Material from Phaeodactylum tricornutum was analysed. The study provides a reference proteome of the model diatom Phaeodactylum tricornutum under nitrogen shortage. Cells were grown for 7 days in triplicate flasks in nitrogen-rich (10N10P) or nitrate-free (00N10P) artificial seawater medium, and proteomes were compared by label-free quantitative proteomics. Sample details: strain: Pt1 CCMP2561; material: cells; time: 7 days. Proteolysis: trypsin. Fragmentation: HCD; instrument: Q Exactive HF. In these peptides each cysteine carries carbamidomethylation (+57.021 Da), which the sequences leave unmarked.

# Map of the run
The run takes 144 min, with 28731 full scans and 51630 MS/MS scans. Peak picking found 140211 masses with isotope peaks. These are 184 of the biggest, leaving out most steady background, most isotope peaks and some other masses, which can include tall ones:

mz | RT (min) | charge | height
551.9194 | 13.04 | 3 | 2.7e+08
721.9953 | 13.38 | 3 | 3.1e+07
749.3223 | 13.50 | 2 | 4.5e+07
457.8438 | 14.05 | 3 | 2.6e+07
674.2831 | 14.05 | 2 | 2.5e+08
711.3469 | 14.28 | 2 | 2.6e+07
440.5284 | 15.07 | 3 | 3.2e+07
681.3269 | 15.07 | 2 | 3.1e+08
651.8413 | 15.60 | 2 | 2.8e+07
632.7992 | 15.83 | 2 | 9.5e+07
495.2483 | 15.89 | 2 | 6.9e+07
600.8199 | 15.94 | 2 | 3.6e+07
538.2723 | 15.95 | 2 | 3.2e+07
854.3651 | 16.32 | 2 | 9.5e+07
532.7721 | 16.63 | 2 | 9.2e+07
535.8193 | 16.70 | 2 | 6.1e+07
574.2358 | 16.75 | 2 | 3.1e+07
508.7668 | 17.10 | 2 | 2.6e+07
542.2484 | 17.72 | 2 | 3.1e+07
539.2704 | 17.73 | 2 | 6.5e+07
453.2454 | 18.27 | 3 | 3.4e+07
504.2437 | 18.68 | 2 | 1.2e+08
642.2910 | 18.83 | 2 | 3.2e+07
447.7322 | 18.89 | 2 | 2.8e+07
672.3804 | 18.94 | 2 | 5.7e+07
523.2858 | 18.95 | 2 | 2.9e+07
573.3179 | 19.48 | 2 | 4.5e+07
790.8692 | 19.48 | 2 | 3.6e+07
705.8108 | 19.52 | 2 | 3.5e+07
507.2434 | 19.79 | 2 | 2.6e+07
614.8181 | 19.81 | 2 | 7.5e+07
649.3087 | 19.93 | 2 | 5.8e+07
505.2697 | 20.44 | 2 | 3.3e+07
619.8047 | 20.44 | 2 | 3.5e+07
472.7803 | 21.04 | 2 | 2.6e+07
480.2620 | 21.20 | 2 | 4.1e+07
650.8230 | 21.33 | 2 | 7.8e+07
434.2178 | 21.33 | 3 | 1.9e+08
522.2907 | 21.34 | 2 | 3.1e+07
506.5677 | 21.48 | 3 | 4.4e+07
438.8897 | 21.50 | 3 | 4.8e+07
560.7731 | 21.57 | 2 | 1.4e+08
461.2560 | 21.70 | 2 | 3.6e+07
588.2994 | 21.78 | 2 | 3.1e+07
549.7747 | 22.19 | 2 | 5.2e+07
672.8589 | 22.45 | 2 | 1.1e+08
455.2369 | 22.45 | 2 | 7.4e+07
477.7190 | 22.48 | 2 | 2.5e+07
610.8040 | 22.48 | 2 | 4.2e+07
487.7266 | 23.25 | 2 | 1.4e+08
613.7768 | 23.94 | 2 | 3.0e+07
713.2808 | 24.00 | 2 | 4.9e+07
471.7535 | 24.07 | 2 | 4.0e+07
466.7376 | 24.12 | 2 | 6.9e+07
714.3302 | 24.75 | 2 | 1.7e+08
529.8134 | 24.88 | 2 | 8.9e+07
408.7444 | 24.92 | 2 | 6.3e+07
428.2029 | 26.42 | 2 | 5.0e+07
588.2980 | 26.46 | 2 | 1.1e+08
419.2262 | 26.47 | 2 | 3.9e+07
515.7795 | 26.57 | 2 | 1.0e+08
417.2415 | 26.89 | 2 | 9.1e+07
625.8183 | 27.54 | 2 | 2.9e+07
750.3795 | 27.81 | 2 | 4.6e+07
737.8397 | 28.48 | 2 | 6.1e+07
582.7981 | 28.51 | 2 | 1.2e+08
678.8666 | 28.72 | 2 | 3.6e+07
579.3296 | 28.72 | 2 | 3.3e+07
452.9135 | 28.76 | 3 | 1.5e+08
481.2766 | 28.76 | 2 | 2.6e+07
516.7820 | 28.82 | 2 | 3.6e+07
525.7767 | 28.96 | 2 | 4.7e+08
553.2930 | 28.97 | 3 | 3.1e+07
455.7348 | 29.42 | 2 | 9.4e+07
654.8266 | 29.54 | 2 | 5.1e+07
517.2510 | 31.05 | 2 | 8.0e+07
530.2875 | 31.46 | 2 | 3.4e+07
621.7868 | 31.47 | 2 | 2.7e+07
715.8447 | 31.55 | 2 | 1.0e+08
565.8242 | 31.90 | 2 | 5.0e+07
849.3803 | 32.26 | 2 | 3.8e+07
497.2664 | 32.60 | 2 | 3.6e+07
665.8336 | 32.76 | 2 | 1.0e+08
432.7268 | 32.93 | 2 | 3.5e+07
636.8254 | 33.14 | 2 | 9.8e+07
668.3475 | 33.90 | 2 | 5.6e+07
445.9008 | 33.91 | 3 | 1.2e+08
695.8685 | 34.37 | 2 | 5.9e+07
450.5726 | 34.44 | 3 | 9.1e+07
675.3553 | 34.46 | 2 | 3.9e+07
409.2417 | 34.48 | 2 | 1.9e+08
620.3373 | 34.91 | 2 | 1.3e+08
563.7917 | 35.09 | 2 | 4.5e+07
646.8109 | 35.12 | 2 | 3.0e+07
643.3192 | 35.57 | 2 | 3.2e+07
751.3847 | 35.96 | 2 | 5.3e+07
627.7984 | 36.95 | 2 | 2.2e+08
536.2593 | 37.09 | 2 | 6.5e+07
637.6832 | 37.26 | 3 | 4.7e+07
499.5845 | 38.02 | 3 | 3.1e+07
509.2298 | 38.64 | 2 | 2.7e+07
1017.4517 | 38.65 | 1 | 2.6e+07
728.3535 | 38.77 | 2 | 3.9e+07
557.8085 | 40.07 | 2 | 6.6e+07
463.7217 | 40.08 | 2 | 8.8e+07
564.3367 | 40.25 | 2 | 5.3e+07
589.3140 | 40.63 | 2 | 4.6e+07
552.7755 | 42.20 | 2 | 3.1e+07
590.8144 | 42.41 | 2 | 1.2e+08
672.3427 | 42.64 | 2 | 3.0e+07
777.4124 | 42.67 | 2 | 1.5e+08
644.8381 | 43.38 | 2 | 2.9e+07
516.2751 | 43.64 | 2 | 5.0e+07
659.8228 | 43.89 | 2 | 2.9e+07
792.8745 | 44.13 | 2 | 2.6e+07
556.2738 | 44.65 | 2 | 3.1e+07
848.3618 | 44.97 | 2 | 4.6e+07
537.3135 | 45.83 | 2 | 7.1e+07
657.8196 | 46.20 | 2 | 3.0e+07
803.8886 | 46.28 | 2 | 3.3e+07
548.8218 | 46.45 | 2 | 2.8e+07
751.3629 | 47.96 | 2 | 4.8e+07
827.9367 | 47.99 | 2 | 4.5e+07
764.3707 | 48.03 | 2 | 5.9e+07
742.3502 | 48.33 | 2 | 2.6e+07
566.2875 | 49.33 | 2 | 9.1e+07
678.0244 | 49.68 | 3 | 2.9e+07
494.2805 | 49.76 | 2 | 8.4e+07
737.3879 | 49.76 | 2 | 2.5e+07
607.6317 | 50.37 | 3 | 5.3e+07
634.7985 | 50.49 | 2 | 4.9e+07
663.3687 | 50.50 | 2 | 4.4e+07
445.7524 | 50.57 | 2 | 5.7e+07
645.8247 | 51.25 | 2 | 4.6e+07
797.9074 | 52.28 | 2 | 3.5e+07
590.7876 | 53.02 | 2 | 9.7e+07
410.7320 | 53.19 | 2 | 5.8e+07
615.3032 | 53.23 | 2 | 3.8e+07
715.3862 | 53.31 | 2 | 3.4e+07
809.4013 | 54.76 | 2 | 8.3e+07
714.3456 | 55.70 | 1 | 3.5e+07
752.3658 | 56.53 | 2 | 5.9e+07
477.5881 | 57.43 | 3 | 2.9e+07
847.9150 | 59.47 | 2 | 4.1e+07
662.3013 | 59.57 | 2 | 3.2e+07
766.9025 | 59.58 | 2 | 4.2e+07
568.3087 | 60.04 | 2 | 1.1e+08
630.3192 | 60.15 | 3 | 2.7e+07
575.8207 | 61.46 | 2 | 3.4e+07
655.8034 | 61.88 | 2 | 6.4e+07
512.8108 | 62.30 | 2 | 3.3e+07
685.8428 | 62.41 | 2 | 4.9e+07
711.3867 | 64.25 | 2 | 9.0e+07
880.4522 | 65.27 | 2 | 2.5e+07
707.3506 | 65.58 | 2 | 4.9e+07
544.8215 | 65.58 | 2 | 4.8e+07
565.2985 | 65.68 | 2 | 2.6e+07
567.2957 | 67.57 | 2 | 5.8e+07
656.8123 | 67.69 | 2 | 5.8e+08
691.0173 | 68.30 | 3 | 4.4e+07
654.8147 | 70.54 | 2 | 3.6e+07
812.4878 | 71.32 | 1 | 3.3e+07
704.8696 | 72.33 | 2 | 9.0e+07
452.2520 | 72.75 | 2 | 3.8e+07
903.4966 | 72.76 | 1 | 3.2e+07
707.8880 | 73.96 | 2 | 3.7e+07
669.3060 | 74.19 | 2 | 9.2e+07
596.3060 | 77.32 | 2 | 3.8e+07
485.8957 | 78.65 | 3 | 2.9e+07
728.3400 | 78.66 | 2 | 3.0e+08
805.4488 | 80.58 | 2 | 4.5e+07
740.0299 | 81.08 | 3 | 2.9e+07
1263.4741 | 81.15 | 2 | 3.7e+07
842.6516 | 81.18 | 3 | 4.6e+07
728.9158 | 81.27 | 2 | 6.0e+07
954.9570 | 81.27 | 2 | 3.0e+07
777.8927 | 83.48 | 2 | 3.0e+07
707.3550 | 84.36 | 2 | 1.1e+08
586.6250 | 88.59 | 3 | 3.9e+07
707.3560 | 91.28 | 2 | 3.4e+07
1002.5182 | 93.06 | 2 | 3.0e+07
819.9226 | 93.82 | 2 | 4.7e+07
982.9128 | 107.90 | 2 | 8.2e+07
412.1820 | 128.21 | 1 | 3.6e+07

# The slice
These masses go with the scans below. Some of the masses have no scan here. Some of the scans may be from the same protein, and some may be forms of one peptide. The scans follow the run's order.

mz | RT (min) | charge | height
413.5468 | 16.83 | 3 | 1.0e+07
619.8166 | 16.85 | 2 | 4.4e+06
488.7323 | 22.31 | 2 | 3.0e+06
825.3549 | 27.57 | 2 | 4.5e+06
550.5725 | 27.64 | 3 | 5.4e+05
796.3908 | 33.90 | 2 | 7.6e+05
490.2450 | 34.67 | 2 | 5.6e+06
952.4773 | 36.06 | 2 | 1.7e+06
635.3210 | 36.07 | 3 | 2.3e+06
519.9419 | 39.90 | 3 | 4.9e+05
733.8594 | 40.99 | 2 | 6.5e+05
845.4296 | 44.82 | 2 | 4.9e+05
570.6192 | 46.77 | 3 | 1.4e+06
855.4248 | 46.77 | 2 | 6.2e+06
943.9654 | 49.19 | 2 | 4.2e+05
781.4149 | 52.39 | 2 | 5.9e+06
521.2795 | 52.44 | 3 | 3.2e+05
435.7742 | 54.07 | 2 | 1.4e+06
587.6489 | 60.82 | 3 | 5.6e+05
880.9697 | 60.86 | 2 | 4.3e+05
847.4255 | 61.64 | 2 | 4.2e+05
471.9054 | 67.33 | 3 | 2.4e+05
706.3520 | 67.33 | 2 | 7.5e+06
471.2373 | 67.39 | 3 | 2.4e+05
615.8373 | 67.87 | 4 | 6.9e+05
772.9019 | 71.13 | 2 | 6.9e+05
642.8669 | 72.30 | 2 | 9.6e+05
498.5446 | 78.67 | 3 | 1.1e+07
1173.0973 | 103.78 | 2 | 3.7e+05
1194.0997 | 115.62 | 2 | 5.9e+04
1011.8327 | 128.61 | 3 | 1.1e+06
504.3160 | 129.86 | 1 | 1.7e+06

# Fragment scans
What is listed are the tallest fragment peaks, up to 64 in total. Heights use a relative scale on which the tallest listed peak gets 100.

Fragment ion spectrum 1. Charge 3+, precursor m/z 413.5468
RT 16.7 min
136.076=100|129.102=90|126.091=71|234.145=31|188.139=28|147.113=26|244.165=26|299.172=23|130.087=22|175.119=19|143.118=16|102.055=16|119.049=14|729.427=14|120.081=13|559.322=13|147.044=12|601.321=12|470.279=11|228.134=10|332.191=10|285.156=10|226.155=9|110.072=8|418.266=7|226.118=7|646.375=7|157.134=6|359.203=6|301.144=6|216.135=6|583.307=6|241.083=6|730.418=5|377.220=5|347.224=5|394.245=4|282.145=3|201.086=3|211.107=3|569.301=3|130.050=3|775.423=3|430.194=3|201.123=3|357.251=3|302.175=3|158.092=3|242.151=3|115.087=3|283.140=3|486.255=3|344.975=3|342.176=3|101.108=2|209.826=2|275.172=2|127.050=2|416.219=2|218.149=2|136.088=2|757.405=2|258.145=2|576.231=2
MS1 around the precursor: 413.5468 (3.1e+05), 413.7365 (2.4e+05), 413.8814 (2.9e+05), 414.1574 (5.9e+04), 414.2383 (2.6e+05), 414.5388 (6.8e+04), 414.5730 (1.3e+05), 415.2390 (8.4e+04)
Fragment annotation: 147.113 = y1 | 234.145 = y2 | 418.266 = y4 | 646.375 = y6 | 775.423 = y7 | 129.102 = y1-H2O | 130.087 = y1-NH3 | 216.135 = y2-H2O | 201.123 = y4-NH3(2+) | 757.405 = y7-H2O | 576.231 = b5-NH3 | 430.194 = GDKE internal | 486.255 = KEVE internal | 101.108 = immonium K | 102.055 = immonium E | 136.076 = immonium Y
Best candidate: YGDKEVEAISK
Chance of being right: 0.99
Source protein: Heat shock protein 70 (Hsp70_1, B7FPY8)

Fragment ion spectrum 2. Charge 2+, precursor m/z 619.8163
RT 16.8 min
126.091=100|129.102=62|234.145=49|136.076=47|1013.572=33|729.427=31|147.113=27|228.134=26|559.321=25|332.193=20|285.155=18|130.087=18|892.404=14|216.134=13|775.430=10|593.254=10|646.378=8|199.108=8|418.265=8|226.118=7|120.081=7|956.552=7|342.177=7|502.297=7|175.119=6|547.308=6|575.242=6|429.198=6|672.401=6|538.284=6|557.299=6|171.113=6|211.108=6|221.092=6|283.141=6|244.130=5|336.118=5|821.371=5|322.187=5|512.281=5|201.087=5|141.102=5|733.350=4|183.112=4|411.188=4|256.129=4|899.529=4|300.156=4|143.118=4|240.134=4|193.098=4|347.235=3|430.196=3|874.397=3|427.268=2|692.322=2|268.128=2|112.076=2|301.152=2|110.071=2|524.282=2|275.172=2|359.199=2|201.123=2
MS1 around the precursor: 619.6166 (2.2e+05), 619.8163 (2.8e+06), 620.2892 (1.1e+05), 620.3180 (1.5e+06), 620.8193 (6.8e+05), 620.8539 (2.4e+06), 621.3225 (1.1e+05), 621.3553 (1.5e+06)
The same neutral mass as scan 1, at another charge and at about the same time. Recurring here: that scan's y1, y2, y4 and y6.
Fragment annotation: 147.113 = y1 | 234.145 = y2 | 418.265 = y4 | 547.308 = y5 | 646.378 = y6 | 538.284 = y10(2+) | 221.092 = b2 | 336.118 = b3 | 593.254 = b5 | 692.322 = b6 | 821.371 = b7 | 411.188 = b7(2+) | 892.404 = b8 | 129.102 = y1-H2O | 130.087 = y1-NH3 | 216.134 = y2-H2O | 575.242 = b5-H2O | 874.397 = b8-H2O | 193.098 = a2 | 300.156 = VEA internal | 301.152 = GDK internal | 429.198 = EVEA internal | 430.196 = GDKE internal | 136.076 = immonium Y
Best candidate: YGDKEVEAISK
Chance of being right: 0.99
Source protein: Heat shock protein 70 (Hsp70_1, B7FPY8)

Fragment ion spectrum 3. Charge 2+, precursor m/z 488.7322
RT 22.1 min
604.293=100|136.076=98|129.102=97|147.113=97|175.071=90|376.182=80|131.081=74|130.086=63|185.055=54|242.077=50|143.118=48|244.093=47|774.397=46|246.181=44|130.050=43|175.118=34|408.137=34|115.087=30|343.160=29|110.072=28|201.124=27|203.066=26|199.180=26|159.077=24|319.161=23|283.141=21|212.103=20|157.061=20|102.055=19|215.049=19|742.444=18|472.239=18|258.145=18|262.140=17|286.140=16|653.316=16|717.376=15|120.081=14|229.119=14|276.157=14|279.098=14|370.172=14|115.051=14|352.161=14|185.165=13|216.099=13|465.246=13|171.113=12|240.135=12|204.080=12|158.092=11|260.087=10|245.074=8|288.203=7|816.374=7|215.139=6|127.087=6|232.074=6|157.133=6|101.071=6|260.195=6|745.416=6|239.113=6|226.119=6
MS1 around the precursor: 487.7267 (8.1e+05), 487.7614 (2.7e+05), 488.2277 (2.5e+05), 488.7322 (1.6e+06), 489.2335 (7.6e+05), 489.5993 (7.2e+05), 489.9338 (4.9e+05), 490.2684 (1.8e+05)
Fragment annotation: 147.113 = y1 | 262.140 = y2 | 319.161 = y3 | 376.182 = y4 | 604.293 = y6 | 717.376 = y7 | 774.397 = y8 | 203.066 = b2 | 260.087 = b3 | 129.102 = y1-H2O | 130.086 = y1-NH3 | 472.239 = y5-NH3 | 185.055 = b2-H2O | 242.077 = b3-H2O | 175.071 = a2 | 240.135 = SGI-H2O internal | 258.145 = SGI internal | 286.140 = GID internal | 343.160 = DLGG internal
Best candidate: DSGIDLGGDK
Chance of being right: 0.99
Source protein: Heat shock protein 70 (Hsp70_1, B7FPY8)

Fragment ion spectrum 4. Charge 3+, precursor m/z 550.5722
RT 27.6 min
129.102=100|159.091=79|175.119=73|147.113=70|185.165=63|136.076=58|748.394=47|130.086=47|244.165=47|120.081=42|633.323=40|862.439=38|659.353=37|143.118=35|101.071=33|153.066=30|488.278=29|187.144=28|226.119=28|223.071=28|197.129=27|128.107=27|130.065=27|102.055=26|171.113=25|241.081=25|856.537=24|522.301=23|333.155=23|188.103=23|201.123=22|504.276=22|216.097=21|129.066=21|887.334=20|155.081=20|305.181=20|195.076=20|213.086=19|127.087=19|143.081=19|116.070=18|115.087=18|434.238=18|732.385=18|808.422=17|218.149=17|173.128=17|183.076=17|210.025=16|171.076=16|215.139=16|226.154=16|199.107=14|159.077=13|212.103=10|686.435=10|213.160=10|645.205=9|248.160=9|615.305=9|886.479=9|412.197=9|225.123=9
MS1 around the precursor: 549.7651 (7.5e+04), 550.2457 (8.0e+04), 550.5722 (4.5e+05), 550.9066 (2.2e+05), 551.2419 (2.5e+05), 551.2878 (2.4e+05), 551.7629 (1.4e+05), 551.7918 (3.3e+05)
Fragment annotation: 147.113 = y1 | 248.160 = y2 | 305.181 = y3 | 504.276 = y5 | 633.323 = y6 | 732.385 = y7 | 129.102 = y1-H2O | 130.086 = y1-NH3 | 116.070 = y2-NH3(2+) | 615.305 = y6-H2O | 101.071 = immonium Q | 102.055 = immonium E | 159.091 = immonium W
Best candidate: SDNNDDAWVEAQGTK
Chance of being right: 0.90
Source protein: Heat shock protein 70 (Hsp70_1, B7FPY8)

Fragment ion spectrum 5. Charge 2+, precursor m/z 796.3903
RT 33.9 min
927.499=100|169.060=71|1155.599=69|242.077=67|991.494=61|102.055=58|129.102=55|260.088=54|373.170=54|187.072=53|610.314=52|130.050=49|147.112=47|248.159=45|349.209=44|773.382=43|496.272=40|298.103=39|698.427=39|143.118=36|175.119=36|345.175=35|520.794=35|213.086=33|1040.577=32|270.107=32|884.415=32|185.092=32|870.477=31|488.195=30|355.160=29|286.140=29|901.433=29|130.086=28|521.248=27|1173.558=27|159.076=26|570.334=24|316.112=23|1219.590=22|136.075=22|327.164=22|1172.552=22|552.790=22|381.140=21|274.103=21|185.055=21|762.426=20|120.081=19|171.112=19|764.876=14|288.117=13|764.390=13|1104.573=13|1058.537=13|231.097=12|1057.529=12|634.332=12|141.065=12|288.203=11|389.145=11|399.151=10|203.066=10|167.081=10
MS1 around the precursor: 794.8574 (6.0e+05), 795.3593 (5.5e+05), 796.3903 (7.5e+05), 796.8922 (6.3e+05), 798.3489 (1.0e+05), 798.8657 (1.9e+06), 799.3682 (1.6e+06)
Relative to scan 3, this peptide measures about 615.32 Da heavier. Recurring here: scan 3's b2 and b3. Shifted by that mass: that scan's y1 to 762.426 (y6 here), y4 to 991.494 (y9 here), y6 to 1219.590 (y11 here).
Fragment annotation: 175.119 = y1 | 521.248 = y4 | 634.332 = y5 | 762.426 = y6 | 991.494 = y9 | 1104.573 = y10 | 552.790 = y10(2+) | 1219.590 = y11 | 610.314 = y11(2+) | 203.066 = b2 | 260.088 = b3 | 373.170 = b4 | 488.195 = b5 | 570.334 = y5-CH4SO | 698.427 = y6-CH4SO | 870.477 = y8-CH4SO | 927.499 = y9-CH4SO | 1040.577 = y10-CH4SO | 520.794 = y10-CH4SO(2+) | 1155.599 = y11-CH4SO | 185.055 = b2-H2O | 242.077 = b3-H2O | 355.160 = b4-H2O | 345.175 = a4 | 764.390 = prec-CH4SO(2+) | 286.140 = GID internal
Best candidate: DSGIDLGGDKLAM[Oxidation]QR
Chance of being right: 0.99
Source protein: Heat shock protein 70 (Hsp70_1, B7FPY8)

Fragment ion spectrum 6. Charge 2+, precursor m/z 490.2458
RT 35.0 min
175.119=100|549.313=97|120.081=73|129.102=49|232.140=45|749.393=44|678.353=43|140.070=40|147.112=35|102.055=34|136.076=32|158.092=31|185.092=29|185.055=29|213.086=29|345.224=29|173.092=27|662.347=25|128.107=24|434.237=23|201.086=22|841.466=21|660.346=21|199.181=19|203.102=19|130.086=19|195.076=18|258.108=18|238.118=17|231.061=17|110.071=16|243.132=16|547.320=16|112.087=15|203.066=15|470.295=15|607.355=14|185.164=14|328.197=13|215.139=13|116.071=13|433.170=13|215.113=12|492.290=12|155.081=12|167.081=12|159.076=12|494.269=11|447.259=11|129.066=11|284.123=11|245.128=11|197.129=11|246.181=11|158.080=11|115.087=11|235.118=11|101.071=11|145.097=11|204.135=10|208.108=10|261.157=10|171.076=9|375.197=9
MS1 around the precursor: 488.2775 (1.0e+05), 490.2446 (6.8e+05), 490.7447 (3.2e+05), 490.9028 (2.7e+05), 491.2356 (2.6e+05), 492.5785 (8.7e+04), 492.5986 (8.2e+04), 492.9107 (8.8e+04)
Fragment annotation: 175.119 = y1 | 232.140 = y2 | 345.224 = y3 | 492.290 = y4 | 549.313 = y5 | 678.353 = y6 | 749.393 = y7 | 375.197 = y7(2+) | 158.092 = y1-NH3 | 215.113 = y2-NH3 | 328.197 = y3-NH3 | 660.346 = y6-H2O | 213.086 = b2-H2O | 284.123 = b3-H2O | 102.055 = a1 | 203.102 = a2 | 145.097 = TA-CO internal | 155.081 = TA-H2O internal | 173.092 = TA internal | 201.086 = AE internal | 258.108 = AEG internal | 261.157 = FL internal | 112.087 = immonium R-NH3 | 120.081 = immonium F
Best candidate: ETAEGFLGR
Chance of being right: 0.99
Source protein: Heat shock protein 70 (Hsp70_1, B7FPY8)

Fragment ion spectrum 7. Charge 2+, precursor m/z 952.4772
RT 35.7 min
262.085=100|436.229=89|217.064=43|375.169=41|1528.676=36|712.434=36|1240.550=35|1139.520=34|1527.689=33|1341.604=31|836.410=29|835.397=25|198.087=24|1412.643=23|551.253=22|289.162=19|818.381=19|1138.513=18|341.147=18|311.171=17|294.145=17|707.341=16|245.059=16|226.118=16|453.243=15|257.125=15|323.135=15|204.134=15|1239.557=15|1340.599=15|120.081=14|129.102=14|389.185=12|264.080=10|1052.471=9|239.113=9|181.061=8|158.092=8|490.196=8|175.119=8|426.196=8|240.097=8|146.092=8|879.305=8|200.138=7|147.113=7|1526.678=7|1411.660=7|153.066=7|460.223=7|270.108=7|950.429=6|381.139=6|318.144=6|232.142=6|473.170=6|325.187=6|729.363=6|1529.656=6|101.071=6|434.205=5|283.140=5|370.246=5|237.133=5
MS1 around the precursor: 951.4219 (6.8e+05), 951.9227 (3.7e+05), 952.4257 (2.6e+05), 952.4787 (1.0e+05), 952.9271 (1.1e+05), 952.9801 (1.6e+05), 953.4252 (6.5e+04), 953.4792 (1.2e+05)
Fragment annotation: 147.113 = y1 | 712.434 = y6 | 257.125 = b2 | 835.397 = b8 | 950.429 = b9 | 129.102 = y1-H2O | 370.246 = y3-H2O | 239.113 = b2-H2O | 240.097 = b2-NH3 | 341.147 = b3-NH3 | 818.381 = b8-NH3 | 101.071 = a1 | 120.081 = immonium F
Best candidate: QQTFSTAADNQPQVQIK
Chance of being right: 0.90
Source protein: Heat shock protein 70 (Hsp70_1, B7FPY8)

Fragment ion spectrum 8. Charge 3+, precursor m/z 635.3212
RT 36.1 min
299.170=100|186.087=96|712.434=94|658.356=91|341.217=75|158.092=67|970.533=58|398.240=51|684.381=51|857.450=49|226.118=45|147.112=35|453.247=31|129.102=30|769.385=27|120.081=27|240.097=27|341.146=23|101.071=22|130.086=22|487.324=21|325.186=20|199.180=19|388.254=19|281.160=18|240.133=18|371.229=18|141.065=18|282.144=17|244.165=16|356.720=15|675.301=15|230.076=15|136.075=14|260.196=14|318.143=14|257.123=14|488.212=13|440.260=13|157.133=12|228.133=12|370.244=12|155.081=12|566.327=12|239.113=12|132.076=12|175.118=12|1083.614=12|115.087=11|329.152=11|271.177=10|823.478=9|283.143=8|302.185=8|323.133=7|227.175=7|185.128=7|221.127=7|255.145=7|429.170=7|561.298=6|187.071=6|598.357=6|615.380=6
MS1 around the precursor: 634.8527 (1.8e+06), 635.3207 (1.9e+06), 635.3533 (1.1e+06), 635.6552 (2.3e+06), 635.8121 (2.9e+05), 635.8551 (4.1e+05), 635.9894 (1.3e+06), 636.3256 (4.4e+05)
Same neutral mass as scan 7, in a different charge state and at about the same time. The peaks in common include that scan's b2, y1 and y6.
Fragment annotation: 147.112 = y1 | 260.196 = y2 | 388.254 = y3 | 487.324 = y4 | 244.165 = y4(2+) | 615.380 = y5 | 712.434 = y6 | 356.720 = y6(2+) | 257.123 = b2 | 129.102 = y1-H2O | 130.086 = y1-NH3 | 370.244 = y3-H2O | 371.229 = y3-NH3 | 598.357 = y5-NH3 | 239.113 = b2-H2O | 240.097 = b2-NH3 | 341.146 = b3-NH3 | 488.212 = b4-NH3 | 675.301 = b6-H2O | 101.071 = a1 | 325.186 = PQV internal | 429.170 = ADNQ internal | 453.247 = QPQV internal | 566.327 = PQVQI internal | 120.081 = immonium F
Best candidate: QQTFSTAADNQPQVQIK
Chance of being right: 0.90
Source protein: Heat shock protein 70 (Hsp70_1, B7FPY8)
Likely co-fragmented peptide: NAIIAQPYGPPK, charge 2, m/z 634.86; its peaks: 186.087 = b2 | 299.170 = b3 | 341.217 = y3 | 398.240 = y4 | 561.298 = y5 | 658.356 = y6 | 857.450 = y8 | 970.533 = y9 | 1083.614 = y10

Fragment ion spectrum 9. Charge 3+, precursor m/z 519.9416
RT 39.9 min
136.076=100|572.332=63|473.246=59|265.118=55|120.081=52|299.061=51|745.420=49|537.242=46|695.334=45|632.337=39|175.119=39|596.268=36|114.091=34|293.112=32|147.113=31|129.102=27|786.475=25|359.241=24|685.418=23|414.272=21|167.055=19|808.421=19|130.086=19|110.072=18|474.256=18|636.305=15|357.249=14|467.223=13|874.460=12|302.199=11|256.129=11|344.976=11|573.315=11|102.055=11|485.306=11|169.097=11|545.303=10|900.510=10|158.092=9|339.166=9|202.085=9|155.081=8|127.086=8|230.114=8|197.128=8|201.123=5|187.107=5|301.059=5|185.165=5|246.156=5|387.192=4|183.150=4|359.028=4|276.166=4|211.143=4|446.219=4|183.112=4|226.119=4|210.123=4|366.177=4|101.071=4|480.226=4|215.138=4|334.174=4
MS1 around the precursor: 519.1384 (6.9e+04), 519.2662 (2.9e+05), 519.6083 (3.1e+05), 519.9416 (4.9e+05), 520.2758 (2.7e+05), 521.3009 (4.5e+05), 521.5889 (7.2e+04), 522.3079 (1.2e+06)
Fragment annotation: 175.119 = y1 | 276.166 = y2 | 480.226 = y4 | 537.242 = y5 | 636.305 = y6 | 467.223 = b4 | 596.268 = b5 | 695.334 = b6 | 808.421 = b7 | 158.092 = y1-NH3 | 473.246 = y5-CH4SO | 339.166 = b6-H2O(2+) | 366.177 = HEV internal | 102.055 = immonium E | 110.072 = immonium H
Best candidate: SEIHEVILVGGM[Oxidation]TR via the M+1 peak
Chance of being right: 0.99
Source protein: Heat shock protein 70 (Hsp70_1, B7FPY8)

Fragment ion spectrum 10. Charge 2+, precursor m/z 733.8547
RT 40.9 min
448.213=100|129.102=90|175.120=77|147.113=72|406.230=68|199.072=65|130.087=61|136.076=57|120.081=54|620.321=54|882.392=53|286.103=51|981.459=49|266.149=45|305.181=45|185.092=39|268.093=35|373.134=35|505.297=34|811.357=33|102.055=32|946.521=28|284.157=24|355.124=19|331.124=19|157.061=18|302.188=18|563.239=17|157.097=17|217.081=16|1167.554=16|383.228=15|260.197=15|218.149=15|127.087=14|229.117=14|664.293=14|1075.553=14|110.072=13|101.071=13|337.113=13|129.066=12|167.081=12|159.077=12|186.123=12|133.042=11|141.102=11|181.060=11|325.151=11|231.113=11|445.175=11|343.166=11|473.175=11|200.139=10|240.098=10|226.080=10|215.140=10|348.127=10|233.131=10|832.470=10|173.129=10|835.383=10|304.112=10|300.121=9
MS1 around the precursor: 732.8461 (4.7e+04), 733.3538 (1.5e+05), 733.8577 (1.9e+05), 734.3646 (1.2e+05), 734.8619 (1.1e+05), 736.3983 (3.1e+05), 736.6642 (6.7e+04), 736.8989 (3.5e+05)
Fragment annotation: 175.120 = y1 | 448.213 = y4 | 563.239 = y5 | 664.293 = y6 | 811.357 = y7 | 882.392 = y8 | 981.459 = y9 | 1167.554 = y11 | 343.166 = y3-H2O | 185.092 = b2-H2O | 266.149 = PSV-H2O internal | 284.157 = PSV internal | 286.103 = TN[Deamidated]S-H2O internal | 304.112 = TN[Deamidated]S internal | 383.228 = PSVV internal | 102.055 = immonium E | 120.081 = immonium F
Best candidate: TTPSVVAFTN[Deamidated]SGER
Chance of being right: 0.99
Source protein: Heat shock protein 70 (Hsp70_1, B7FPY8)

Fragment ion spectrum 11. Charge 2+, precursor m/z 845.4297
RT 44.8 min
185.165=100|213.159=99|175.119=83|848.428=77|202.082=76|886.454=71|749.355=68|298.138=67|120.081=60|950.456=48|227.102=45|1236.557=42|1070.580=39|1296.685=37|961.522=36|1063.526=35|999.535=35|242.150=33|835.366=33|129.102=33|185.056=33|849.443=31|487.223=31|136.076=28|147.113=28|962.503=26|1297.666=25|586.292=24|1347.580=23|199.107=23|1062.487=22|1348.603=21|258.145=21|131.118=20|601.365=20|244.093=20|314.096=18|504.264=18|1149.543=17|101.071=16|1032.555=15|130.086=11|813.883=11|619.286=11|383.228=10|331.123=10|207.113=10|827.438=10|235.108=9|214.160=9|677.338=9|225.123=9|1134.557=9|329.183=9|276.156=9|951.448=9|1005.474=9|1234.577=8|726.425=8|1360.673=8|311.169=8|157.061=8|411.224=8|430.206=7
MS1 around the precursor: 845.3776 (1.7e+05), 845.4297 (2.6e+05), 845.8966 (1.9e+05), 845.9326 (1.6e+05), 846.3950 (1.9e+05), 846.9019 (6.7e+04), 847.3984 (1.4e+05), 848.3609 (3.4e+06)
Fragment annotation: 147.113 = y1 | 276.156 = y2 | 504.264 = y4 | 619.286 = y5 | 835.366 = y7 | 1005.474 = y9 | 1062.487 = y10 | 1149.543 = y11 | 1236.557 = y12 | 213.159 = b2 | 129.102 = y1-H2O | 130.086 = y1-NH3 | 258.145 = y2-H2O | 1347.580 = y13-NH3 | 185.165 = a2 | 202.082 = SGG internal | 311.169 = IQS-H2O internal | 329.183 = IQS internal | 101.071 = immonium Q
Best candidate: IVIQSSGGLSEDDIEK
Chance of being right: 0.99
Source protein: Heat shock protein 70 (Hsp70_1, B7FPY8)

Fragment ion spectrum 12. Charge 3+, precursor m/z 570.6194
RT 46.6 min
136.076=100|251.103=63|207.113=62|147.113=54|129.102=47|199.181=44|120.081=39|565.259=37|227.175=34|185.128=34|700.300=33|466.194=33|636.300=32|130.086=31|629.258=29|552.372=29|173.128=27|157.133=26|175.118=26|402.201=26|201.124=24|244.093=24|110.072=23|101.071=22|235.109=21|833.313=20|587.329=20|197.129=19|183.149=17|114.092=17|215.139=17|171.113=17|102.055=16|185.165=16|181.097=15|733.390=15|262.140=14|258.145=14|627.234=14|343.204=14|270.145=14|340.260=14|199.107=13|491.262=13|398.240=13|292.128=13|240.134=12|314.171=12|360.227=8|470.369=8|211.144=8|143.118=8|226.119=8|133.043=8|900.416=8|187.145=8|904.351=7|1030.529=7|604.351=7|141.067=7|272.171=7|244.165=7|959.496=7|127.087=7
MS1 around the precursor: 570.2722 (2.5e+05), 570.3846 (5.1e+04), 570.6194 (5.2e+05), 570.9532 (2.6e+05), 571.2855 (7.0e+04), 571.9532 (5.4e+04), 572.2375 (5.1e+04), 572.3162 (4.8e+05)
Fragment annotation: 147.113 = y1 | 262.140 = y2 | 466.194 = y4 | 629.258 = y5 | 700.300 = y6 | 900.416 = y8 | 227.175 = b2 | 129.102 = y1-H2O | 130.086 = y1-NH3 | 402.201 = y4-CH4SO | 565.259 = y5-CH4SO | 636.300 = y6-CH4SO | 199.181 = a2 | 270.145 = PTA internal | 292.128 = AYG internal | 102.055 = immonium E | 136.076 = immonium Y
Best candidate: IINEPTAASLAYGM[Oxidation]DK
Chance of being right: 0.90
Source protein: Heat shock protein 70 (Hsp70_1, B7FPY8)

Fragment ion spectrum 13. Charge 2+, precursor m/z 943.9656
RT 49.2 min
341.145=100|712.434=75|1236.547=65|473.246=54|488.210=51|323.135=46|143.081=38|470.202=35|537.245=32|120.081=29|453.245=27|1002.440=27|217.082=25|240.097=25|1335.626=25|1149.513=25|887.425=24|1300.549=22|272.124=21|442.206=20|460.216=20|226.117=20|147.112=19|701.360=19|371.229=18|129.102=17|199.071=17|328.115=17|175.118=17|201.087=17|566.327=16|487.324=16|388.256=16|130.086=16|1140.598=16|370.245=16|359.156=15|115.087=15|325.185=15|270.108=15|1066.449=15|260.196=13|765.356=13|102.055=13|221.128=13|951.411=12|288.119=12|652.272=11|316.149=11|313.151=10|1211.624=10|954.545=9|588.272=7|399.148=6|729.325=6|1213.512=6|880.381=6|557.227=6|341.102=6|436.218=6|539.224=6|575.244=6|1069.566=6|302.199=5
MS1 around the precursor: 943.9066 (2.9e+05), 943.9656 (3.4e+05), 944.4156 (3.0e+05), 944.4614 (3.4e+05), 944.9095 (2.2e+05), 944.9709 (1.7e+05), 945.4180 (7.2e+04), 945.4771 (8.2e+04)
Against scan 7, the neutral mass is about 17.02 Da lighter. The peaks in common include scan 7's y1 and y6. Moved by the same mass: that scan's b2 to 240.097.
Fragment annotation: 147.112 = y1 | 260.196 = y2 | 388.256 = y3 | 487.324 = y4 | 712.434 = y6 | 954.545 = y8 | 1069.566 = y9 | 1140.598 = y10 | 1211.624 = y11 | 240.097 = b2 | 341.145 = b3 | 488.210 = b4 | 575.244 = b5 | 129.102 = y1-H2O | 130.086 = y1-NH3 | 370.245 = y3-H2O | 371.229 = y3-NH3 | 323.135 = b3-H2O | 470.202 = b4-H2O | 729.325 = b7-H2O | 313.151 = a3 | 460.216 = a4 | 115.087 = AA-CO internal | 143.081 = AA internal | 226.117 = QP internal | 325.185 = PQV internal | 359.156 = TAAD internal | 453.245 = QPQV internal | 566.327 = PQVQI internal | 120.081 = immonium F
Best candidate: [Gln->pyro-Glu]-QQTFSTAADNQPQVQIK
Chance of being right: 0.99
Source protein: Heat shock protein 70 (Hsp70_1, B7FPY8)

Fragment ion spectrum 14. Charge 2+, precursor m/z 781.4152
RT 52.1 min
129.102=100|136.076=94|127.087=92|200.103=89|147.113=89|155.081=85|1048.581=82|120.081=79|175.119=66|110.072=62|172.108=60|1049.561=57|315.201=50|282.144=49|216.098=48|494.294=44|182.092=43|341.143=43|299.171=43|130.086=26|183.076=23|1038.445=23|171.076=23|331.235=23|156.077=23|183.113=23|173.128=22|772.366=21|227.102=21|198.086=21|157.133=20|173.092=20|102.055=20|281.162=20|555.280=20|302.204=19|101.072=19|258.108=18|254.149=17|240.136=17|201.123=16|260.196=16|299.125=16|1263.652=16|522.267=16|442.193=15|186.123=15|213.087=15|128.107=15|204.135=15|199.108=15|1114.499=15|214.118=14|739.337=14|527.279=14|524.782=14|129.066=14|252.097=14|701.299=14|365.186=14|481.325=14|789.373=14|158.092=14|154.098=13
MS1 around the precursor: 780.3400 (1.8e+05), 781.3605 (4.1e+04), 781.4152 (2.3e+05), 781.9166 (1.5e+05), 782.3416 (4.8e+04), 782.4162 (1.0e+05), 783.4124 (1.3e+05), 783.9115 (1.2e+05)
Fragment annotation: 147.113 = y1 | 260.196 = y2 | 331.235 = y3 | 494.294 = y4 | 1048.581 = y9 | 524.782 = y9(2+) | 1263.652 = y11 | 200.103 = b2 | 299.171 = b3 | 129.102 = y1-H2O | 130.086 = y1-NH3 | 182.092 = b2-H2O | 183.076 = b2-NH3 | 281.162 = b3-H2O | 282.144 = b3-NH3 | 101.072 = a1 | 172.108 = a2 | 341.143 = NPE internal | 442.193 = TNPE internal | 555.280 = PENTL internal | 102.055 = immonium E | 136.076 = immonium Y
Best candidate: QAVTNPENTLYAIK
Chance of being right: 0.99
Source protein: Heat shock protein 70 (Hsp70_1, B7FPY8)

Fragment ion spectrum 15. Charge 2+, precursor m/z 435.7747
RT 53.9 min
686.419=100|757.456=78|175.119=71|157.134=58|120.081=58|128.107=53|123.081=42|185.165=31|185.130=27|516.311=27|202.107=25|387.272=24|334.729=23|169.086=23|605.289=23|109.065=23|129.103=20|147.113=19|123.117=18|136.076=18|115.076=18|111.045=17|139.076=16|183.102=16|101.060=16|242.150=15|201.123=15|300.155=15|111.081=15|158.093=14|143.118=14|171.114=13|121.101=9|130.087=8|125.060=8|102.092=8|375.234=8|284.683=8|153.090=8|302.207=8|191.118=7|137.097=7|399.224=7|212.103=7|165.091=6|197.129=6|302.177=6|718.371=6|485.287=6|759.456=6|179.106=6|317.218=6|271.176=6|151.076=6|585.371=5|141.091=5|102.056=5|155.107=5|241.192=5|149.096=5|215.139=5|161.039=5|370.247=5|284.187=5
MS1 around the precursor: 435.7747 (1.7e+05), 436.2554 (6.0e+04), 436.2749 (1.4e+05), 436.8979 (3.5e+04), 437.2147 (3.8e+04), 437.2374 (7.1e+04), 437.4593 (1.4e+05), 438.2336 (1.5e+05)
Fragment annotation: 175.119 = y1 | 387.272 = y3 | 516.311 = y4 | 686.419 = y6 | 757.456 = y7 | 185.130 = b2 | 242.150 = b3 | 158.093 = y1-NH3 | 271.176 = y2-NH3 | 370.247 = y3-NH3 | 157.134 = a2 | 300.155 = GLE internal | 399.224 = GLEV internal | 102.056 = immonium E
Best candidate: IAGLEVLR
Chance of being right: 0.99
Source protein: Heat shock protein 70 (Hsp70_1, B7FPY8)

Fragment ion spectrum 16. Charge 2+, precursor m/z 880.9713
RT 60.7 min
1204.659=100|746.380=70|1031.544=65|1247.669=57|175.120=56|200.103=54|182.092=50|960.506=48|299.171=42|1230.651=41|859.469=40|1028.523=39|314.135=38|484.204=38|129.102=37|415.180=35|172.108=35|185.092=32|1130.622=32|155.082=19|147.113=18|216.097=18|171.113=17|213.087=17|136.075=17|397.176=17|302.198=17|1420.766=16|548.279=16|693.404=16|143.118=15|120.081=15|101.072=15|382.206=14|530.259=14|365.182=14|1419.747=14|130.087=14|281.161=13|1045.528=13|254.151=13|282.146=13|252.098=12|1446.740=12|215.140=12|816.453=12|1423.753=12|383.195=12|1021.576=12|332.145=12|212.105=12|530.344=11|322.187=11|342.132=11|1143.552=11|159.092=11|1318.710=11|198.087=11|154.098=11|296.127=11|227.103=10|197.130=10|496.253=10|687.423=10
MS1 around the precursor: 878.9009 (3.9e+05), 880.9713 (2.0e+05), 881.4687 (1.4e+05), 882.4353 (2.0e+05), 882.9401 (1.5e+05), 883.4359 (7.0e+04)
Relative to scan 14, this peptide measures about 199.11 Da heavier. Shared peaks include scan 14's b2 and b3. Shifted by that mass: scan 14's y3 to 530.344 (y4 here), y4 to 693.404 (y5 here), y9 to 1247.669 (y10 here).
Fragment annotation: 175.120 = y1 | 530.344 = y4 | 693.404 = y5 | 1021.576 = y8 | 1247.669 = y10 | 200.103 = b2 | 299.171 = b3 | 1230.651 = y10-NH3 | 182.092 = b2-H2O | 281.161 = b3-H2O | 282.146 = b3-NH3 | 382.206 = b4-H2O | 383.195 = b4-NH3 | 496.253 = b5-H2O | 101.072 = a1 | 172.108 = a2 | 136.075 = immonium Y
Best candidate: QAVTNPENTLYAIK[Carbamyl]R
Chance of being right: 0.90
Source protein: Heat shock protein 70 (Hsp70_1, B7FPY8)

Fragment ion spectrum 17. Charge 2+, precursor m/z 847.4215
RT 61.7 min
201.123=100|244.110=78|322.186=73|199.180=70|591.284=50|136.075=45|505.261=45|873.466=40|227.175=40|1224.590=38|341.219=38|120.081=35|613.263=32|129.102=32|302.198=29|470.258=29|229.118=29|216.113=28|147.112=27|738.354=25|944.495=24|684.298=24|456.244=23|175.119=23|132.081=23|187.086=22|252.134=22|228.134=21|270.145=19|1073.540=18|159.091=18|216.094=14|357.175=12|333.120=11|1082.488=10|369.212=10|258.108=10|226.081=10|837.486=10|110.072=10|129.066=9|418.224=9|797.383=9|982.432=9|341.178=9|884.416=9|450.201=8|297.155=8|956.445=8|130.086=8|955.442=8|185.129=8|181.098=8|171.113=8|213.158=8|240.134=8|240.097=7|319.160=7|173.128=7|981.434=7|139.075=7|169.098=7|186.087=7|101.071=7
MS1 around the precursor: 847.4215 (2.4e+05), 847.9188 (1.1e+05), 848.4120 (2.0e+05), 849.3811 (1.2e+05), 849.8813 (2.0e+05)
Relative to scan 12, this peptide measures about 16.01 Da lighter. The peaks in common include scan 12's b2 and y1. Shifted by that mass: that scan's y5 to 613.263, y6 to 684.298, y8 to 884.416.
Fragment annotation: 147.112 = y1 | 450.201 = y4 | 613.263 = y5 | 684.298 = y6 | 797.383 = y7 | 884.416 = y8 | 1224.590 = y12 | 227.175 = b2 | 341.219 = b3 | 470.258 = b4 | 129.102 = y1-H2O | 130.086 = y1-NH3 | 199.180 = a2 | 252.134 = PTA-H2O internal | 270.145 = PTA internal | 341.178 = PTAA internal | 357.175 = INE internal | 136.075 = immonium Y
Best candidate: IINEPTAASLAYGMDK
Chance of being right: 0.90
Source protein: Heat shock protein 70 (Hsp70_1, B7FPY8)

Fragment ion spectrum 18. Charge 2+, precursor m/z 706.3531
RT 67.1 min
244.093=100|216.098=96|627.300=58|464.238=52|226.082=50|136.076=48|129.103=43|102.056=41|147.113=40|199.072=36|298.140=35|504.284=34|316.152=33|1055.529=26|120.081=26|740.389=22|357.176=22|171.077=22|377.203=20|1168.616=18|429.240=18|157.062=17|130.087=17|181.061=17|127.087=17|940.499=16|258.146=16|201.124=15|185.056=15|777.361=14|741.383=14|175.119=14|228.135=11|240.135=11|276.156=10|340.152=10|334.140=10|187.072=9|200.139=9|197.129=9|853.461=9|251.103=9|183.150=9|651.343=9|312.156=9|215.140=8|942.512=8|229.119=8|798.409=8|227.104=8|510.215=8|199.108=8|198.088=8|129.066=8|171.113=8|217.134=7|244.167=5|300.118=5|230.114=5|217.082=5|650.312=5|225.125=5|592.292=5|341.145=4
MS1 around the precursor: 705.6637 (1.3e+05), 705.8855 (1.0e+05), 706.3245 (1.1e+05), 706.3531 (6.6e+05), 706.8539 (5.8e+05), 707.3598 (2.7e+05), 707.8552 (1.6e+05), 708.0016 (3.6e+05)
Fragment annotation: 147.113 = y1 | 276.156 = y2 | 377.203 = y3 | 464.238 = y4 | 627.300 = y5 | 740.389 = y6 | 853.461 = y7 | 940.499 = y8 | 1055.529 = y9 | 1168.616 = y10 | 244.093 = b2 | 357.176 = b3 | 129.103 = y1-H2O | 130.087 = y1-NH3 | 258.146 = y2-H2O | 226.082 = b2-H2O | 340.152 = b3-NH3 | 216.098 = a2 | 201.124 = SL internal | 229.119 = ID internal | 251.103 = YS internal | 298.140 = IDS-H2O internal | 316.152 = IDS internal | 102.056 = immonium E | 136.076 = immonium Y
Best candidate: NEIDSLIYSTEK
Chance of being right: 0.99
Source protein: Heat shock protein 70 (Hsp70_1, B7FPY8)

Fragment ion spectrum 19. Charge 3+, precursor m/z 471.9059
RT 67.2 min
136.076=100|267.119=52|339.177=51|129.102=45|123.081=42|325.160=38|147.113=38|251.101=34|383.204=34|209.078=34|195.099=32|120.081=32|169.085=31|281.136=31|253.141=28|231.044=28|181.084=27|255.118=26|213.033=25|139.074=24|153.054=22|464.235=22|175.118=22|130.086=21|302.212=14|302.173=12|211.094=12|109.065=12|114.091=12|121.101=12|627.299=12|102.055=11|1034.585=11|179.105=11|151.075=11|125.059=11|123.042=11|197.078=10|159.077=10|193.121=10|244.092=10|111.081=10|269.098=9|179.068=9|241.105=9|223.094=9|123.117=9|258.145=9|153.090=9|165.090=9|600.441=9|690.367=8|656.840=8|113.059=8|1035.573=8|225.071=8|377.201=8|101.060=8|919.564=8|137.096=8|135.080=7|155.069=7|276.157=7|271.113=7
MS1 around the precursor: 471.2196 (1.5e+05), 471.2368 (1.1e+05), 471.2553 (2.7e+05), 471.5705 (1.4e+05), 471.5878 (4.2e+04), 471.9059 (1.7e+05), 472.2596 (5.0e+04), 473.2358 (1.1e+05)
Fragment annotation: 147.113 = y1 | 276.157 = y2 | 377.201 = y3 | 464.235 = y4 | 627.299 = y5 | 244.092 = b2 | 129.102 = y1-H2O | 130.086 = y1-NH3 | 258.145 = y2-H2O | 102.055 = immonium E | 136.076 = immonium Y
Best candidate: NEIDSLIYSTEK via the M+2 peak
Chance of being right: 0.95
Source protein: Heat shock protein 70 (Hsp70_1, B7FPY8)

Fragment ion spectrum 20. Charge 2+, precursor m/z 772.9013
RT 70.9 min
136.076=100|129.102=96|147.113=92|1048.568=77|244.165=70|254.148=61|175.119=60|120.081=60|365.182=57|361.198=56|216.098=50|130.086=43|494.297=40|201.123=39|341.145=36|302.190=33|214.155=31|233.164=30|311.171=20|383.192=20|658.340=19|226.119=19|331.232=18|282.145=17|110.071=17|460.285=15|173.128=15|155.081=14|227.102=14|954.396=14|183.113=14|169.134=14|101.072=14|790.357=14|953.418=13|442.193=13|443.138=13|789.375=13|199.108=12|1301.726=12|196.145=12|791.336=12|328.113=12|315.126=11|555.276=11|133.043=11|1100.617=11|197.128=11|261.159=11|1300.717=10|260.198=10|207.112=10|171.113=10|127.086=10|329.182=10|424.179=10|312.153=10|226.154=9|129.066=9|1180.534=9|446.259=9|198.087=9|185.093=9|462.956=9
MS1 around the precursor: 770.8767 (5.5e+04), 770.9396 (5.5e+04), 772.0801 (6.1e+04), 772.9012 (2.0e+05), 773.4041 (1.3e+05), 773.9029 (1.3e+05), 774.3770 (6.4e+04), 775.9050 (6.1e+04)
Against scan 14, this peptide measures about 17.03 Da lighter. Recurring here: that scan's y1, y2, y3, y4 and y9. Shifted by that mass: that scan's b3 to 282.145.
Fragment annotation: 147.113 = y1 | 260.198 = y2 | 331.232 = y3 | 494.297 = y4 | 1048.568 = y9 | 282.145 = b3 | 383.192 = b4 | 129.102 = y1-H2O | 130.086 = y1-NH3 | 365.182 = b4-H2O | 155.081 = a2 | 254.148 = a3 | 311.171 = NTL-H2O internal | 329.182 = NTL internal | 341.145 = NPE internal | 442.193 = TNPE internal | 555.276 = PENTL internal | 101.072 = immonium Q | 136.076 = immonium Y
Best candidate: [Gln->pyro-Glu]-QAVTNPENTLYAIK
Chance of being right: 0.99
Source protein: Heat shock protein 70 (Hsp70_1, B7FPY8)

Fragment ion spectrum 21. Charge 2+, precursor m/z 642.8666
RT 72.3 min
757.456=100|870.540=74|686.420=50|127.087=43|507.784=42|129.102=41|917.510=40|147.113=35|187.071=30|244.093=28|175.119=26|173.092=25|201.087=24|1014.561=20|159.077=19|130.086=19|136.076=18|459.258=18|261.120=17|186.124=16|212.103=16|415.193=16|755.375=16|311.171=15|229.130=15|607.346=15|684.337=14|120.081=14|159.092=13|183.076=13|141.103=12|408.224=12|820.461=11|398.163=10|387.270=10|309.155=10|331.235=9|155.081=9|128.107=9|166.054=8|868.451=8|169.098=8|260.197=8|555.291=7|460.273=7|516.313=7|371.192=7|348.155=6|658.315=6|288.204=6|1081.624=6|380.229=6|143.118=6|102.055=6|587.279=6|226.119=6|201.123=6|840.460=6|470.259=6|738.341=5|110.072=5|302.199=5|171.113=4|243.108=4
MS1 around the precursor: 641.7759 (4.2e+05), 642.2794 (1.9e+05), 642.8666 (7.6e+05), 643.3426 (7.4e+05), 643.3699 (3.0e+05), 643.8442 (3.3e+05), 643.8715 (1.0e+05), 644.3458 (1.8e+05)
Against scan 15, this peptide measures about 414.18 Da heavier. The peaks in common include that scan's y1, y3, y4, y6 and y7.
Fragment annotation: 175.119 = y1 | 288.204 = y2 | 387.270 = y3 | 516.313 = y4 | 686.420 = y6 | 757.456 = y7 | 870.540 = y8 | 187.071 = b2 | 244.093 = b3 | 415.193 = b4 | 398.163 = b4-NH3 | 159.077 = a2 | 371.192 = AGLE internal | 102.055 = immonium E
Best candidate: DAGK[Carbamyl]IAGLEVLR
Chance of being right: 0.90
Source protein: Heat shock protein 70 (Hsp70_1, B7FPY8)

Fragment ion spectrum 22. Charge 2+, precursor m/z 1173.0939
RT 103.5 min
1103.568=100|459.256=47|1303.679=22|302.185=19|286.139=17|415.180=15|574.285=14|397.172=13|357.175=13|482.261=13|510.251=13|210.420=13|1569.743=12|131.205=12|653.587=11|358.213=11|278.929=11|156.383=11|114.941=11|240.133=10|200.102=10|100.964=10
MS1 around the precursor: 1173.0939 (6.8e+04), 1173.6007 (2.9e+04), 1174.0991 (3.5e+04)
Fragment annotation: 459.256 = y5 | 574.285 = y6 | 1103.568 = y11 | 1303.679 = y13 | 415.180 = b4 | 397.172 = b4-H2O | 510.251 = b5-H2O | 200.102 = AQ internal | 286.139 = LDG internal | 357.175 = DGLA internal | 358.213 = LPF internal
Best candidate: ELDGLAQTDVSLPFITADASGPK
Chance of being right: 0.60
Source protein: Heat shock protein 70 (Hsp70_1, B7FPY8), if the peptide is right

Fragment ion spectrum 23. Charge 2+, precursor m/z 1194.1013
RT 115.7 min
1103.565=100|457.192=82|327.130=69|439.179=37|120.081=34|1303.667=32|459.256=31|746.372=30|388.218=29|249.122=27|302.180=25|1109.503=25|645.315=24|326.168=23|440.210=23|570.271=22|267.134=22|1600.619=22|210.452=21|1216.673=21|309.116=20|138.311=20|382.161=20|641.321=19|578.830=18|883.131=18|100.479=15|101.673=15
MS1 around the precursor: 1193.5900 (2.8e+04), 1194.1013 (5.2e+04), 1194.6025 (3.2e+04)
Fragment annotation: 388.218 = y4 | 459.256 = y5 | 645.315 = y7 | 746.372 = y8 | 1103.565 = y11 | 1216.673 = y12 | 1303.667 = y13 | 457.192 = b4 | 570.271 = b5 | 641.321 = b6 | 267.134 = b2-H2O | 382.161 = b3-H2O | 439.179 = b4-H2O | 120.081 = immonium F
Best candidate: [Acetyl]-ELDGLAQTDVSLPFITADASGPK
Chance of being right: 0.35
Source protein: Heat shock protein 70 (Hsp70_1, B7FPY8), if the peptide is right

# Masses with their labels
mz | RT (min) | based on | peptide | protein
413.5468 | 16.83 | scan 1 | YGDKEVEAISK | Heat shock protein 70 (B7FPY8)
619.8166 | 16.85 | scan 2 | YGDKEVEAISK | Heat shock protein 70 (B7FPY8)
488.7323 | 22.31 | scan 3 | DSGIDLGGDK | Heat shock protein 70 (B7FPY8)
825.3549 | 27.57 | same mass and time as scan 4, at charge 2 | SDNNDDAWVEAQGTK | Heat shock protein 70 (B7FPY8)
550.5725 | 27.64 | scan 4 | SDNNDDAWVEAQGTK | Heat shock protein 70 (B7FPY8)
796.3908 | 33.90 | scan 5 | DSGIDLGGDKLAM[Oxidation]QR | Heat shock protein 70 (B7FPY8)
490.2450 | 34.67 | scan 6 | ETAEGFLGR | Heat shock protein 70 (B7FPY8)
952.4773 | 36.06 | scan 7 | QQTFSTAADNQPQVQIK | Heat shock protein 70 (B7FPY8)
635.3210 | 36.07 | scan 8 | QQTFSTAADNQPQVQIK | Heat shock protein 70 (B7FPY8)
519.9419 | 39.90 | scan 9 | SEIHEVILVGGM[Oxidation]TR via the M+1 peak | Heat shock protein 70 (B7FPY8)
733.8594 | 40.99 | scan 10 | TTPSVVAFTN[Deamidated]SGER | Heat shock protein 70 (B7FPY8)
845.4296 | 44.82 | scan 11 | IVIQSSGGLSEDDIEK | Heat shock protein 70 (B7FPY8)
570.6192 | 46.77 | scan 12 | IINEPTAASLAYGM[Oxidation]DK | Heat shock protein 70 (B7FPY8)
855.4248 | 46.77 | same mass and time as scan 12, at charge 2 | IINEPTAASLAYGM[Oxidation]DK | Heat shock protein 70 (B7FPY8)
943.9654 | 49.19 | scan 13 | [Gln->pyro-Glu]-QQTFSTAADNQPQVQIK | Heat shock protein 70 (B7FPY8)
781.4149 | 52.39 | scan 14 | QAVTNPENTLYAIK | Heat shock protein 70 (B7FPY8)
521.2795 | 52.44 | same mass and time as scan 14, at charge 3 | QAVTNPENTLYAIK | Heat shock protein 70 (B7FPY8)
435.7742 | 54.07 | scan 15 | IAGLEVLR | Heat shock protein 70 (B7FPY8)
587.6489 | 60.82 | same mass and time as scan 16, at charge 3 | QAVTNPENTLYAIK[Carbamyl]R | Heat shock protein 70 (B7FPY8)
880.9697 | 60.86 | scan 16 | QAVTNPENTLYAIK[Carbamyl]R | Heat shock protein 70 (B7FPY8)
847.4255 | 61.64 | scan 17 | IINEPTAASLAYGMDK | Heat shock protein 70 (B7FPY8)
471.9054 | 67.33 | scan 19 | NEIDSLIYSTEK via the M+2 peak | Heat shock protein 70 (B7FPY8)
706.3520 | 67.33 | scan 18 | NEIDSLIYSTEK | Heat shock protein 70 (B7FPY8)
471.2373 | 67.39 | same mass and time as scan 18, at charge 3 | NEIDSLIYSTEK | Heat shock protein 70 (B7FPY8)
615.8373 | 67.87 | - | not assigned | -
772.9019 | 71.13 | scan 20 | [Gln->pyro-Glu]-QAVTNPENTLYAIK | Heat shock protein 70 (B7FPY8)
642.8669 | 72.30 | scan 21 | DAGK[Carbamyl]IAGLEVLR | Heat shock protein 70 (B7FPY8)
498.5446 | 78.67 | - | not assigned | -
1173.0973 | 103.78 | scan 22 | ELDGLAQTDVSLPFITADASGPK (uncertain) | Heat shock protein 70 (B7FPY8), if the peptide is right
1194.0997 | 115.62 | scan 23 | [Acetyl]-ELDGLAQTDVSLPFITADASGPK (only a guess) | Heat shock protein 70 (B7FPY8), if the peptide is right
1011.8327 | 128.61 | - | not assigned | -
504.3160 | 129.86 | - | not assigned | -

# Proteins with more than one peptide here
- Scans 1, 2, 3, 4, 5, 6, 7, 8, 9, 10, 11, 12, 13, 14, 15, 16, 17, 18, 19, 20 and 21: 15 peptides of Heat shock protein 70 (Hsp70_1, B7FPY8). These scans cover residues 72-85, 94-108, 114-124, 133-147, 163-171, 194-221, 280-294, 365-378, 456-472, 532-547 and 570-581 of its 673 residues. Scans 22 and 23 may belong here too.